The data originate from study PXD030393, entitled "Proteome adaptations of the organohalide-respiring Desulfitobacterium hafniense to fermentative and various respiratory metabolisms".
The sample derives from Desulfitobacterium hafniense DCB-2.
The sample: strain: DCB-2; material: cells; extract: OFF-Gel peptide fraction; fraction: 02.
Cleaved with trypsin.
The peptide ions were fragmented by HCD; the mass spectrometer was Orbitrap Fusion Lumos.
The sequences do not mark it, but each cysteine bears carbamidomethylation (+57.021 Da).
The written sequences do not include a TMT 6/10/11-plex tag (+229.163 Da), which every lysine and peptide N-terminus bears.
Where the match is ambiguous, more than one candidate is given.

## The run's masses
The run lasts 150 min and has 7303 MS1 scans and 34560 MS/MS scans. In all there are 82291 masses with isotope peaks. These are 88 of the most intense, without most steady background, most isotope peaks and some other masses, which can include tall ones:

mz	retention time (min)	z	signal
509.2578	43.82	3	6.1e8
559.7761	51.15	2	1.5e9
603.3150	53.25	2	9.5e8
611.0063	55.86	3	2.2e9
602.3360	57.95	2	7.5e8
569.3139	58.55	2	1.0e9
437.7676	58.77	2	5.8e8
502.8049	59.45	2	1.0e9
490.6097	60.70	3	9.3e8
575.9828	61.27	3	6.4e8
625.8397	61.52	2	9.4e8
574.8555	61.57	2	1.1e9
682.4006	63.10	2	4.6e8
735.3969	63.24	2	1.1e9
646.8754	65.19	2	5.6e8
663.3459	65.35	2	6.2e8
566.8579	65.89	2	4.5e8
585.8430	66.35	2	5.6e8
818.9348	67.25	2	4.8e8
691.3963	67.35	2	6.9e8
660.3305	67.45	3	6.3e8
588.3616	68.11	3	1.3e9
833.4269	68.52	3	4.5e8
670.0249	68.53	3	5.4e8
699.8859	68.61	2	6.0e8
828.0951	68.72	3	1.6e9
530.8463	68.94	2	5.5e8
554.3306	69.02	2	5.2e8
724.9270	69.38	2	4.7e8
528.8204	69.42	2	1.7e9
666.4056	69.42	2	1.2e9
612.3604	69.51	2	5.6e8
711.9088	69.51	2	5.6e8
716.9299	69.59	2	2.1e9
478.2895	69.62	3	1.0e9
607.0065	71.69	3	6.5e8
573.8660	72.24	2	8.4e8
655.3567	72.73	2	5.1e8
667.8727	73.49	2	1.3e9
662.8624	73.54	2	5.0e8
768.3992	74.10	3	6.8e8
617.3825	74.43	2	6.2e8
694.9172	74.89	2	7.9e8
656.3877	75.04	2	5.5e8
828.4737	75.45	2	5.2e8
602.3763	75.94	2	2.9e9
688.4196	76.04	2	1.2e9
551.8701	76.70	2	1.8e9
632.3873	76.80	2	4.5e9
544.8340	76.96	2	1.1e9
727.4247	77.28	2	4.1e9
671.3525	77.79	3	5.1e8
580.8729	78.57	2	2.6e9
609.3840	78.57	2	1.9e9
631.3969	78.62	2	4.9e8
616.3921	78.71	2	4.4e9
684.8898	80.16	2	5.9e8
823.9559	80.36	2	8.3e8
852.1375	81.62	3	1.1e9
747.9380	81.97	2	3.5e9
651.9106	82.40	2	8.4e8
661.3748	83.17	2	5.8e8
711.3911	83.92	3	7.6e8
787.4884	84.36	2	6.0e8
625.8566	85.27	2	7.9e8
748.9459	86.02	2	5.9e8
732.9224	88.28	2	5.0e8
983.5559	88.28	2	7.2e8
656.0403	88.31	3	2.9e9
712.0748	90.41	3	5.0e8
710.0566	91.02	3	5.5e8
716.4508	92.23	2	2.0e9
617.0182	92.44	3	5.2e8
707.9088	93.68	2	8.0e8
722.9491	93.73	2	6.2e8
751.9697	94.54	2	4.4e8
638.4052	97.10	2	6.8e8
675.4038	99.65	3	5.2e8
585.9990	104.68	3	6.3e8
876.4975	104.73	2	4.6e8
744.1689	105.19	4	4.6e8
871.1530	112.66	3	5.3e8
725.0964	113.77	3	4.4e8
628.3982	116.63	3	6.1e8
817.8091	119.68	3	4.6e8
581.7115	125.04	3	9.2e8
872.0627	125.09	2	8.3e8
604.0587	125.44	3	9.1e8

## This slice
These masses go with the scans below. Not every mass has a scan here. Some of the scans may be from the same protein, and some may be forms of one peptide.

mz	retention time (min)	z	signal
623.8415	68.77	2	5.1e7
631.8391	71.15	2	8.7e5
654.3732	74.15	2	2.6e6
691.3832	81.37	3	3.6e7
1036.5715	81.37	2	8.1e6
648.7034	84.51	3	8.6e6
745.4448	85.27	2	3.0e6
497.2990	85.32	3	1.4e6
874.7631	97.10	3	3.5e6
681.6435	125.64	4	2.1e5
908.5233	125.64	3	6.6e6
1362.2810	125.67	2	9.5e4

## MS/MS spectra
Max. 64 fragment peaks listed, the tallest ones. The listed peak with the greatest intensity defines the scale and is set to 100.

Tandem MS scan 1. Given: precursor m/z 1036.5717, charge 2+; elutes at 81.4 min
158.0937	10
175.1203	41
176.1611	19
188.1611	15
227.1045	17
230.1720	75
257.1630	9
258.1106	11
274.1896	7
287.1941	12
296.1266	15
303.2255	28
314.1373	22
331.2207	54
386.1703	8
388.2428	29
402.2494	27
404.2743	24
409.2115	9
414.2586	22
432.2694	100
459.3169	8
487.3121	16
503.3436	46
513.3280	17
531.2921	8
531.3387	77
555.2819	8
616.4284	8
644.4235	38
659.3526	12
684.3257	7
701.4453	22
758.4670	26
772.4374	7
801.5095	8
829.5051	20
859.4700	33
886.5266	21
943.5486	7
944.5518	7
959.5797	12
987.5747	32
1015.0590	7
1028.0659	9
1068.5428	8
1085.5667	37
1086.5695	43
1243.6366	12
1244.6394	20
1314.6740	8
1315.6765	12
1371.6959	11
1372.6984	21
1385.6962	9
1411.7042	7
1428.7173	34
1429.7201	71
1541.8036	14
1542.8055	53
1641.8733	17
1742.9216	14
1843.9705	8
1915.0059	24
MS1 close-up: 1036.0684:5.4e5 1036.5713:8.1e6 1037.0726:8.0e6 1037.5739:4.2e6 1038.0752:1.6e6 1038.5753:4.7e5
Sequences that fit:
1) TTVLGGAGTPESIQEQVR (prob. 99%)
Protein: 60 kDa chaperonin (Dhaf_0735, B8FW13)
Identified fragments:
- 158.0937: y1-NH3
- 175.1203: y1
- 227.1045: internal PE
- 230.1720: tag ion
- 257.1630: y2-NH3
- 258.1106: internal QE
- 274.1896: y2
- 296.1266: internal PES-H2O
- 303.2255: a1
- 314.1373: internal PES
- 331.2207: b1
- 386.1703: internal QEQ
- 402.2494: y3
- 404.2743: a2
- 414.2586: b2-H2O
- 432.2694: b2
- 503.3436: a3
- 513.3280: b3-H2O
- 531.2921: y4
- 531.3387: b3
- 555.2819: internal PESIQ
- 616.4284: a4
- 644.4235: b4
- 659.3526: y5
- 684.3257: internal PESIQE
- 701.4453: b5
- 758.4670: b6
- 772.4374: y6
- 801.5095: a7
- 829.5051: b7
- 859.4700: y7
- 886.5266: b8
- 959.5797: a9
- 987.5747: b9
- 1028.0659: precursor-NH3²⁺
- 1068.5428: y9-NH3
- 1085.5667: y9
- 1086.5695: y9 isotope
- 1243.6366: y11
- 1314.6740: y12
- 1315.6765: y12 isotope
- 1371.6959: y13
- 1411.7042: y14-NH3
- 1428.7173: y14
- 1541.8036: y15

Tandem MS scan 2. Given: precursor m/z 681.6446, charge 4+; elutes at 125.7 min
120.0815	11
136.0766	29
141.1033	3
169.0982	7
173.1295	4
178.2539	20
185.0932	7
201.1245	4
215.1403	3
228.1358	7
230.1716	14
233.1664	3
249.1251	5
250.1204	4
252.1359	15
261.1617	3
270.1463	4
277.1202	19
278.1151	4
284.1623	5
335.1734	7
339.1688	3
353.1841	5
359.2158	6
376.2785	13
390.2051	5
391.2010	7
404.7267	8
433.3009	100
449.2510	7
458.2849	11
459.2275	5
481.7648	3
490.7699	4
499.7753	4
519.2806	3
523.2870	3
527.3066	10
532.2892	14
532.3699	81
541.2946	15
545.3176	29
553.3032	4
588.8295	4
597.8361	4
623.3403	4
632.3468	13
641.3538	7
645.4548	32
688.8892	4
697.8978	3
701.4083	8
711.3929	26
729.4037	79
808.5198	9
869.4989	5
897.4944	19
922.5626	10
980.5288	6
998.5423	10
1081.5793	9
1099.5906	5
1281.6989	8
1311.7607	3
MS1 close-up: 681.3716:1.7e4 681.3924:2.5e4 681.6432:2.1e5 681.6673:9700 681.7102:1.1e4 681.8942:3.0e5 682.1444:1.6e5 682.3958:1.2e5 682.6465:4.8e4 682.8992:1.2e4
Sequences that fit:
1) EVSPSPATTLSIFELNYLVGK (prob. 99%)
Protein: CBS domain containing protein (Dhaf_4941, B8G0J8)
Identified fragments:
- 120.0815: Imm-F
- 136.0766: Imm-Y
- 141.1033: internal PA-CO
- 169.0982: internal PA
- 173.1295: internal LS-CO
- 185.0932: internal SP
- 201.1245: internal LS
- 215.1403: internal TL
- 228.1358: internal LN
- 230.1716: tag ion
- 233.1664: internal IF-CO
- 249.1251: internal FE-CO
- 250.1204: internal NY-CO
- 252.1359: internal PAT-H2O
- 261.1617: internal IF
- 270.1463: internal PAT
- 277.1202: internal FE
- 278.1151: internal NY
- 284.1623: internal VSP
- 353.1841: internal PSPA
- 359.2158: b1
- 376.2785: y1
- 390.2051: internal IFE
- 391.2010: internal LNY
- 433.3009: y2
- 458.2849: b2
- 527.3066: b3-H2O
- 532.3699: y3
- 545.3176: b3
- 645.4548: y4
- 701.4083: a5
- 711.3929: b5-H2O
- 729.4037: b5
- 808.5198: y5
- 869.4989: a7
- 897.4944: b7
- 922.5626: y6
- 980.5288: b8-H2O
- 998.5423: b8
- 1081.5793: b9-H2O
- 1099.5906: b9
- 1281.6989: b11-H2O
- 1311.7607: y9

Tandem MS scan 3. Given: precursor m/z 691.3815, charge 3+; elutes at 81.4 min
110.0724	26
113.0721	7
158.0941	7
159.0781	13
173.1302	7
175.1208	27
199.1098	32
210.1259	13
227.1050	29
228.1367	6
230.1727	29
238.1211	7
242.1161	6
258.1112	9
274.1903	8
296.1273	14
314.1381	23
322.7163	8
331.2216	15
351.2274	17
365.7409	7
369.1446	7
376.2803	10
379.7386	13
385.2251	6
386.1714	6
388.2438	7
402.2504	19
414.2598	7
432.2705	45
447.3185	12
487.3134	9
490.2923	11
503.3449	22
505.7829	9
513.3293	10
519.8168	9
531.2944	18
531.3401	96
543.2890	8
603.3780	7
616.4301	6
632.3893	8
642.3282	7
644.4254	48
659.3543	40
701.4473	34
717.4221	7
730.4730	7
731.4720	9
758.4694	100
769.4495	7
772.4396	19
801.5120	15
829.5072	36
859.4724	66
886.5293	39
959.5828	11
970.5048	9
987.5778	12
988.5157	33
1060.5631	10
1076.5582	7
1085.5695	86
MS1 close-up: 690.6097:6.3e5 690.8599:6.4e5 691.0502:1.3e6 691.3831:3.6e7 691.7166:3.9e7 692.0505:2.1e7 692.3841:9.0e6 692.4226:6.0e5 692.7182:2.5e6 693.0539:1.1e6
Same neutral mass as scan 1, at another charge and at about the same time. Recurring here: scan 1's y1, y2, y3, y4, y5, y6, y7 and y9.
Sequences that fit:
1) TTVLGGAGTPESIQEQVR (prob. 99%)
Protein: 60 kDa chaperonin (Dhaf_0735, B8FW13)
Identified fragments:
- 158.0941: y1-NH3
- 159.0781: internal GT
- 175.1208: y1
- 199.1098: internal TP
- 227.1050: internal PE
- 228.1367: internal QV
- 230.1727: tag ion
- 258.1112: internal QE
- 274.1903: y2
- 296.1273: internal PES-H2O
- 314.1381: internal PES
- 331.2216: b1
- 385.2251: y3-NH3
- 386.1714: internal QEQ
- 402.2504: y3
- 414.2598: b2-H2O
- 432.2705: b2
- 503.3449: a3
- 513.3293: b3-H2O
- 531.2944: y4
- 531.3401: b3
- 543.2890: y9²⁺
- 616.4301: a4
- 642.3282: y5-NH3
- 644.4254: b4
- 659.3543: y5
- 701.4473: b5
- 730.4730: a6
- 758.4694: b6
- 772.4396: y6
- 801.5120: a7
- 829.5072: b7
- 859.4724: y7
- 886.5293: b8
- 959.5828: a9
- 970.5048: y8-H2O
- 987.5778: b9
- 988.5157: y8
- 1085.5695: y9

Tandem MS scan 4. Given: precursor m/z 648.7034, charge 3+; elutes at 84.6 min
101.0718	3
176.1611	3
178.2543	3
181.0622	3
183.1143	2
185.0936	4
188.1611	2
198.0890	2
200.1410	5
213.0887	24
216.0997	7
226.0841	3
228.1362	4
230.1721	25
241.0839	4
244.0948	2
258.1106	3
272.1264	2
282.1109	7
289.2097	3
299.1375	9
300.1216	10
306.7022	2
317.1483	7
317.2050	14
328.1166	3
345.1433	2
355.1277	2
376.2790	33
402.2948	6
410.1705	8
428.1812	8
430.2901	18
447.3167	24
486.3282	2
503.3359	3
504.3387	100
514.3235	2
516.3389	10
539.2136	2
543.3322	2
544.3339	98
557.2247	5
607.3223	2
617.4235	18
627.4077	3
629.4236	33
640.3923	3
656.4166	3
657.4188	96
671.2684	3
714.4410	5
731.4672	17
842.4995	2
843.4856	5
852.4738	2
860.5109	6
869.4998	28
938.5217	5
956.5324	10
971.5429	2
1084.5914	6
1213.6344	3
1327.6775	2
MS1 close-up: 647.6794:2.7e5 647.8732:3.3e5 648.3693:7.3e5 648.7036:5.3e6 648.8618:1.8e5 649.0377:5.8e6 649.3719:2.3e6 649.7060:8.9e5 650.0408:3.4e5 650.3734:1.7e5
Sequences that fit:
1) SINLPDSQENLGAK (prob. 99%)
Protein: 60 kDa chaperonin (Dhaf_0735, B8FW13)
Identified fragments:
- 101.0718: Imm-Q
- 185.0936: internal PD-CO
- 198.0890: internal SQ-H2O
- 200.1410: internal IN-CO
- 213.0887: internal PD
- 216.0997: internal SQ
- 226.0841: internal EN-H2O
- 228.1362: internal IN
- 230.1721: tag ion
- 244.0948: internal EN
- 258.1106: internal QE
- 282.1109: internal PDS-H2O
- 289.2097: a1
- 300.1216: internal PDS
- 317.2050: b1
- 345.1433: internal SQE
- 376.2790: y1
- 402.2948: a2
- 428.1812: internal PDSQ
- 430.2901: b2
- 447.3167: y2
- 486.3282: y3-H2O
- 504.3387: y3
- 516.3389: a3
- 544.3339: b3
- 557.2247: internal PDSQE
- 617.4235: y4
- 629.4236: a4
- 640.3923: b4-NH3
- 657.4188: b4
- 671.2684: internal PDSQEN
- 714.4410: y5-NH3
- 731.4672: y5
- 842.4995: y6-H2O
- 843.4856: y6-NH3
- 852.4738: b6-NH3
- 860.5109: y6
- 869.4998: b6
- 938.5217: b7-H2O
- 956.5324: b7
- 971.5429: y7-NH3
- 1084.5914: b8
- 1213.6344: b9
- 1327.6775: b10

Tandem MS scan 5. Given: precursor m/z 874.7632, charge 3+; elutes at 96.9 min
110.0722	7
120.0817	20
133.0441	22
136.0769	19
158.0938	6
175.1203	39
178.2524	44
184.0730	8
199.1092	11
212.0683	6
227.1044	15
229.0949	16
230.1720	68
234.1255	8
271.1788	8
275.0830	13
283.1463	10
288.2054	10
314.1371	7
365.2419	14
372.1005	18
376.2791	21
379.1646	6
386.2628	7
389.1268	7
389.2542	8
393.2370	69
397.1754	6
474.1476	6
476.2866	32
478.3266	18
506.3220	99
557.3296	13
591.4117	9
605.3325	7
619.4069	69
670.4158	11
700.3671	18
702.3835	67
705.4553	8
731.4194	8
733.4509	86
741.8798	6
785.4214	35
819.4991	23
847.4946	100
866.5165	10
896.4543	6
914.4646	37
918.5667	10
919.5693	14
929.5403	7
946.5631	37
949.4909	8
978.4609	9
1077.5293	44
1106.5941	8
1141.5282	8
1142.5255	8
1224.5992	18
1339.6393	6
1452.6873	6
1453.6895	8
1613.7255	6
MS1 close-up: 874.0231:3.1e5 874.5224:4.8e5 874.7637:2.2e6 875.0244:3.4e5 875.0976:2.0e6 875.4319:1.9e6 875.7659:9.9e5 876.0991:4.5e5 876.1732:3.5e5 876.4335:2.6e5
Sequences that fit:
1) YIINNVCNNFYEM[Oxidation]PESTIR (prob. 99%)
Protein: 4Fe-4S ferredoxin, iron-sulfur binding (Dhaf_0257, B8G0Q6)
Identified fragments:
- 120.0817: Imm-F
- 133.0441: Imm-C(cam)
- 136.0769: Imm-Y
- 158.0938: y1-NH3
- 175.1203: y1
- 199.1092: internal PE-CO
- 227.1044: internal PE
- 229.0949: internal NN
- 230.1720: tag ion
- 271.1788: y2-NH3
- 275.0830: internal CN
- 288.2054: y2
- 314.1371: internal PES
- 365.2419: a1
- 389.1268: internal CNN
- 389.2542: y3
- 393.2370: b1
- 476.2866: y4
- 478.3266: a2
- 506.3220: b2
- 591.4117: a3
- 605.3325: y5
- 619.4069: b3
- 702.3835: y6
- 705.4553: a4
- 733.4509: b4
- 785.4214: y7-CH4SO
- 819.4991: a5
- 847.4946: b5
- 914.4646: y8-CH4SO
- 918.5667: a6
- 929.5403: b6-NH3
- 946.5631: b6
- 978.4609: y8
- 1077.5293: y9-CH4SO
- 1106.5941: b7
- 1141.5282: y9
- 1142.5255: y9 isotope
- 1224.5992: y10-CH4SO
- 1452.6873: y12-CH4SO
- 1453.6895: y12-CH4SO isotope

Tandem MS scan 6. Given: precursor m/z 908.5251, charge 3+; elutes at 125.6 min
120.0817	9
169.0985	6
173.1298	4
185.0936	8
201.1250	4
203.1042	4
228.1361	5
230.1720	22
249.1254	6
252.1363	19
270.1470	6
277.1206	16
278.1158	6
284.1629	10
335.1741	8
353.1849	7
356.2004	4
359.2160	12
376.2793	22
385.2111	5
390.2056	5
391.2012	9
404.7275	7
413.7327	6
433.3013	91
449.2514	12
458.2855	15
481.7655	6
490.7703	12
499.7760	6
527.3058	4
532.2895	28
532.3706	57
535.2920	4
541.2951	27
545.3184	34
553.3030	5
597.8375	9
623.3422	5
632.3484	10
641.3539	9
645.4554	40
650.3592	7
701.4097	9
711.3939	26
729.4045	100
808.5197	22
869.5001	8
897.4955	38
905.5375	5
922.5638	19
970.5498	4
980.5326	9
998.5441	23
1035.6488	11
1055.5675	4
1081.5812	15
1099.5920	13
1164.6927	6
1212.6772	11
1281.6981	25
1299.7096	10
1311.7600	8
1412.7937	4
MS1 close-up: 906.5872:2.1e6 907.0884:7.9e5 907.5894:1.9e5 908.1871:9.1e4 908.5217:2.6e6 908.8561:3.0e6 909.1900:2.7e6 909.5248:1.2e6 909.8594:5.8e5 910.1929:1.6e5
Same neutral mass as scan 2, at another charge and at about the same time. Recurring here: scan 2's b9, y1, y2, y3, y4, y5, y6 and y9.
Sequences that fit:
1) EVSPSPATTLSIFELNYLVGK (prob. 99%)
Protein: CBS domain containing protein (Dhaf_4941, B8G0J8)
Identified fragments:
- 120.0817: Imm-F
- 169.0985: internal PA
- 173.1298: internal LS-CO
- 185.0936: internal SP
- 201.1250: internal LS
- 203.1042: internal TT
- 228.1361: internal LN
- 230.1720: tag ion
- 249.1254: internal FE-CO
- 252.1363: internal PAT-H2O
- 270.1470: internal PAT
- 277.1206: internal FE
- 278.1158: internal NY
- 284.1629: internal VSP
- 353.1849: internal PSPA
- 359.2160: b1
- 376.2793: y1
- 390.2056: internal IFE
- 391.2012: internal LNY
- 433.3013: y2
- 458.2855: b2
- 527.3058: b3-H2O
- 532.3706: y3
- 545.3184: b3
- 645.4554: y4
- 701.4097: a5
- 711.3939: b5-H2O
- 729.4045: b5
- 808.5197: y5
- 869.5001: a7
- 897.4955: b7
- 905.5375: y6-NH3
- 922.5638: y6
- 970.5498: a8
- 980.5326: b8-H2O
- 998.5441: b8
- 1035.6488: y7
- 1081.5812: b9-H2O
- 1099.5920: b9
- 1164.6927: y8
- 1212.6772: b10
- 1281.6981: b11-H2O
- 1299.7096: b11
- 1311.7600: y9
- 1412.7937: b12

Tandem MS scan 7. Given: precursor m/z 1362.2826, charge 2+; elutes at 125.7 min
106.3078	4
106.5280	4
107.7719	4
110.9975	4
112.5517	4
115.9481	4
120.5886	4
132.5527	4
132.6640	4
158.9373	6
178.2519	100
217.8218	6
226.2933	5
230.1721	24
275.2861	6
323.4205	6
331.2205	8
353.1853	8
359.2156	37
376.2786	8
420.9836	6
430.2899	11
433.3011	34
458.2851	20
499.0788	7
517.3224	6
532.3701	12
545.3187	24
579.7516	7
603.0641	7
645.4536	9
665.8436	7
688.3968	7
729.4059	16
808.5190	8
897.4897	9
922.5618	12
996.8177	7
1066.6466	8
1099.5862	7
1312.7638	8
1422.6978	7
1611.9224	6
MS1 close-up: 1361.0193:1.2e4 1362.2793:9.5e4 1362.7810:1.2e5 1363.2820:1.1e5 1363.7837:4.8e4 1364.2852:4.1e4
The same neutral mass as scan 2, in a different charge state and at about the same time. The peaks in common include scan 2's b7, b9, y1, y2, y3, y4, y5 and y6.
Sequences that fit:
1) EVSPSPATTLSIFELNYLVGK (prob. 99%)
Protein: CBS domain containing protein (Dhaf_4941, B8G0J8)
Identified fragments:
- 230.1721: tag ion
- 331.2205: a1
- 353.1853: internal PSPA
- 359.2156: b1
- 376.2786: y1
- 430.2899: a2
- 433.3011: y2
- 458.2851: b2
- 517.3224: a3
- 532.3701: y3
- 545.3187: b3
- 645.4536: y4
- 729.4059: b5
- 808.5190: y5
- 897.4897: b7
- 922.5618: y6
- 1099.5862: b9

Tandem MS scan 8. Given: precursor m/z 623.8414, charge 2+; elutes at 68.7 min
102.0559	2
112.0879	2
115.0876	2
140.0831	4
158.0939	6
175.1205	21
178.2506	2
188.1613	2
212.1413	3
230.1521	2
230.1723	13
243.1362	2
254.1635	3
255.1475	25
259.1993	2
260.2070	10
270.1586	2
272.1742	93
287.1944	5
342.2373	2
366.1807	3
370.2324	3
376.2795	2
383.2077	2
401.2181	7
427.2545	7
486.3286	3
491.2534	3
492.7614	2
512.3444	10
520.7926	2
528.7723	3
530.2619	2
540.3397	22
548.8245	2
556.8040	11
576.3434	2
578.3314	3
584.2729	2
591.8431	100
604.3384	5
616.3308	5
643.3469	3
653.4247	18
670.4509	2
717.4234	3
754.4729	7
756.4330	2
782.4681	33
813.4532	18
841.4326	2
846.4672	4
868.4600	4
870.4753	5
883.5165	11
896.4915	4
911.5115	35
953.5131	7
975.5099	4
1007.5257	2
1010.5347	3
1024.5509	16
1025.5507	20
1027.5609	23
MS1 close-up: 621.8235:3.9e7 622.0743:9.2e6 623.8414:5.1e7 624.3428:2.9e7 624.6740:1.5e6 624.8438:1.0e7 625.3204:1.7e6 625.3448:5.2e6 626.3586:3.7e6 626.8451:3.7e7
Sequences that fit:
1) GM[Oxidation]GLLEEPR (prob. 99%)
Protein: 4Fe-4S ferredoxin, iron-sulfur binding (Dhaf_0257, B8G0Q6)
Identified fragments:
- 102.0559: Imm-E
- 112.0879: Imm-R-NH3
- 158.0939: y1-NH3
- 175.1205: y1
- 230.1723: tag ion
- 254.1635: y2-H2O
- 255.1475: y2-NH3
- 259.1993: a1
- 272.1742: y2
- 287.1944: b1
- 370.2324: b2-CH4SO
- 383.2077: y3-H2O
- 401.2181: y3
- 427.2545: b3-CH4SO
- 491.2534: b3
- 530.2619: y4
- 540.3397: b4-CH4SO
- 576.3434: a4
- 591.8431: precursor-CH4SO²⁺
- 604.3384: b4
- 643.3469: y5
- 653.4247: b5-CH4SO
- 717.4234: b5
- 756.4330: y6
- 782.4681: b6-CH4SO
- 813.4532: y7
- 846.4672: b6
- 896.4915: y8-CH4SO
- 911.5115: b7-CH4SO
- 975.5099: b7

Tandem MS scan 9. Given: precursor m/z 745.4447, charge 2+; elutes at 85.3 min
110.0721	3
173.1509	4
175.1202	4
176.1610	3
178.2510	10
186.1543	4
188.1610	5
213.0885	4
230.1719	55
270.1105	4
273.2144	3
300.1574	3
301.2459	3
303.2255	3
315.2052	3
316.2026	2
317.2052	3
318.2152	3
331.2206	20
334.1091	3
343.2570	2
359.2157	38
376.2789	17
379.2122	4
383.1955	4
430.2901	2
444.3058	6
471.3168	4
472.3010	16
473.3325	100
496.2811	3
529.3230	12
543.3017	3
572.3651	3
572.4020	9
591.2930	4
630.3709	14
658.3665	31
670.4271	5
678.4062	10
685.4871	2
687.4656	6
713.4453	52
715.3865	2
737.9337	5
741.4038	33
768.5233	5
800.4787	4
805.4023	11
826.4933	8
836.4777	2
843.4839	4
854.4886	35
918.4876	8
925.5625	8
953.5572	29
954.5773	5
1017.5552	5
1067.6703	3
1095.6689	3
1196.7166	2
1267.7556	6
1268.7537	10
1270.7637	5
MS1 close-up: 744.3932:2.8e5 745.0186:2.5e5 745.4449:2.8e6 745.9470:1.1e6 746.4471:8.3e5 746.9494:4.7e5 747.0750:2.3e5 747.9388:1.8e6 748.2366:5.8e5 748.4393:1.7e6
Sequences that fit:
1) ELGEM[Oxidation]LVPK (prob. 99%)
Protein: Probable cell division protein WhiA (whiA, B8FXW4)
Identified fragments:
- 230.1719: tag ion
- 300.1574: internal LGE
- 331.2206: a1
- 334.1091: internal GEM[Oxidation]
- 359.2157: b1
- 376.2789: y1
- 444.3058: a2
- 472.3010: b2
- 473.3325: y2
- 529.3230: b3
- 572.4020: y3
- 630.3709: a4
- 658.3665: b4
- 685.4871: y4
- 713.4453: precursor-CH4SO²⁺
- 741.4038: b5-CH4SO
- 768.5233: y5-CH4SO
- 805.4023: b5
- 854.4886: b6-CH4SO
- 918.4876: b6
- 953.5572: b7-CH4SO
- 1017.5552: b7
- 1067.6703: y8-CH4SO

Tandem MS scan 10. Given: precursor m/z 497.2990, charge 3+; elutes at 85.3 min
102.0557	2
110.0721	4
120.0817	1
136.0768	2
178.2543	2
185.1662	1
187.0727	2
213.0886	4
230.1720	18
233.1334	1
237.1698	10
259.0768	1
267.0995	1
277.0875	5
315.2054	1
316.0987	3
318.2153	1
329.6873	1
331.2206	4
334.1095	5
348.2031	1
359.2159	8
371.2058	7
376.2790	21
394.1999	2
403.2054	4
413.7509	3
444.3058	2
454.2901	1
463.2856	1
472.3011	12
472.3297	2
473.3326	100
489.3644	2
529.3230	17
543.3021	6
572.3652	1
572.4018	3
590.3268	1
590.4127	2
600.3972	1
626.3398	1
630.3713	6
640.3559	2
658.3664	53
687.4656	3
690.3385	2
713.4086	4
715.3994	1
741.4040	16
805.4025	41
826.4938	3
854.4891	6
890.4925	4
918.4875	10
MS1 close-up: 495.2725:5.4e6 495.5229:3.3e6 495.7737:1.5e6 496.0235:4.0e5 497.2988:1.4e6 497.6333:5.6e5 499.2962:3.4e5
The same neutral mass as scan 9, at another charge and at about the same time. The peaks in common include scan 9's b2, b3, b4, b5, b6, y1, y2 and y3.
Sequences that fit:
1) ELGEM[Oxidation]LVPK (prob. 99%)
Protein: Probable cell division protein WhiA (whiA, B8FXW4)
Identified fragments:
- 102.0557: Imm-E
- 187.0727: internal GE
- 230.1720: tag ion
- 237.1698: y2²⁺
- 259.0768: internal EM[Oxidation]-H2O
- 277.0875: internal EM[Oxidation]
- 316.0987: internal GEM[Oxidation]-H2O
- 331.2206: a1
- 334.1095: internal GEM[Oxidation]
- 359.2159: b1
- 376.2790: y1
- 444.3058: a2
- 454.2901: b2-H2O
- 472.3011: b2
- 473.3326: y2
- 529.3230: b3
- 572.4018: y3
- 630.3713: a4
- 640.3559: b4-H2O
- 658.3664: b4
- 741.4040: b5-CH4SO
- 805.4025: b5
- 854.4891: b6-CH4SO
- 890.4925: a6
- 918.4875: b6

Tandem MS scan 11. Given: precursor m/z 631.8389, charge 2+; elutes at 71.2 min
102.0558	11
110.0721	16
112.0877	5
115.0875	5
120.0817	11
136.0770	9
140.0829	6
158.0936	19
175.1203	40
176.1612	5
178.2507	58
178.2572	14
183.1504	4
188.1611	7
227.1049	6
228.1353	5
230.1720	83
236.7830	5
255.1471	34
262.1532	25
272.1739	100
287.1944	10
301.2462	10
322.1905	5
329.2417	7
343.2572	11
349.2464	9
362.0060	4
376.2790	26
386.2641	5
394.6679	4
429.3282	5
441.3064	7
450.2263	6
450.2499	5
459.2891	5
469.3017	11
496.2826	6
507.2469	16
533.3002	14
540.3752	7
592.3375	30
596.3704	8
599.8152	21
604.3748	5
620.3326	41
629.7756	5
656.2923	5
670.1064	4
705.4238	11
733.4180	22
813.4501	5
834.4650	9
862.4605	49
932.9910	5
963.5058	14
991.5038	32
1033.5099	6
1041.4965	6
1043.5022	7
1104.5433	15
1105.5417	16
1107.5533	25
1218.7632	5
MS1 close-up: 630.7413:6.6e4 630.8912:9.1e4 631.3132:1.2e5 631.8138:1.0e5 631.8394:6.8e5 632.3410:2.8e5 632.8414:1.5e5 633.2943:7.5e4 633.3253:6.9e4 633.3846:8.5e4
Against scan 8, this peptide measures about 15.99 Da heavier. The peaks in common include scan 8's b1, y1, y2 and y7. Shifted by that mass: that scan's b3 to 507.2469, b4 to 620.3326, b5 to 733.4180, b6 to 862.4605, b7 to 991.5038.
Sequences that fit:
1) GM[Dioxidation]GLLEEPR (prob. 90%)
Protein: 4Fe-4S ferredoxin, iron-sulfur binding (Dhaf_0257, B8G0Q6)
Identified fragments:
- 102.0558: Imm-E
- 112.0877: Imm-R-NH3
- 158.0936: y1-NH3
- 175.1203: y1
- 230.1720: tag ion
- 255.1471: y2-NH3
- 272.1739: y2
- 287.1944: b1
- 450.2263: b2
- 507.2469: b3
- 592.3375: a4
- 620.3326: b4
- 705.4238: a5
- 733.4180: b5
- 813.4501: y7
- 834.4650: a6
- 862.4605: b6
- 963.5058: a7
- 991.5038: b7

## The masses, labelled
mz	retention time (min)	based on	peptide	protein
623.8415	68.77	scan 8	GM[Oxidation]GLLEEPR	4Fe-4S ferredoxin, iron-sulfur binding (B8G0Q6)
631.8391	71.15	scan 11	GM[Dioxidation]GLLEEPR	4Fe-4S ferredoxin, iron-sulfur binding (B8G0Q6)
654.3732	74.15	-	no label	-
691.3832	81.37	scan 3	TTVLGGAGTPESIQEQVR	60 kDa chaperonin (B8FW13)
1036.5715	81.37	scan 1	TTVLGGAGTPESIQEQVR	60 kDa chaperonin (B8FW13)
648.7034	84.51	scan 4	SINLPDSQENLGAK	60 kDa chaperonin (B8FW13)
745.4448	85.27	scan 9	ELGEM[Oxidation]LVPK	whiA
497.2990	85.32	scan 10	ELGEM[Oxidation]LVPK	whiA
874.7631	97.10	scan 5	YIINNVCNNFYEM[Oxidation]PESTIR	4Fe-4S ferredoxin, iron-sulfur binding (B8G0Q6)
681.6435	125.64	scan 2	EVSPSPATTLSIFELNYLVGK	CBS domain containing protein (B8G0J8)
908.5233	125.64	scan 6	EVSPSPATTLSIFELNYLVGK	CBS domain containing protein (B8G0J8)
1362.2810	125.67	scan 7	EVSPSPATTLSIFELNYLVGK	CBS domain containing protein (B8G0J8)

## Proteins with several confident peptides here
- Scans 1, 3 and 4: 2 peptides of 60 kDa chaperonin (Dhaf_0735, B8FW13). These scans cover residues 50-63 and 320-337 of its 515 residues.
- Scans 5, 8 and 11: 2 peptides of 4Fe-4S ferredoxin, iron-sulfur binding (Dhaf_0257, B8G0Q6). These scans cover residues 410-437 of its 542 residues.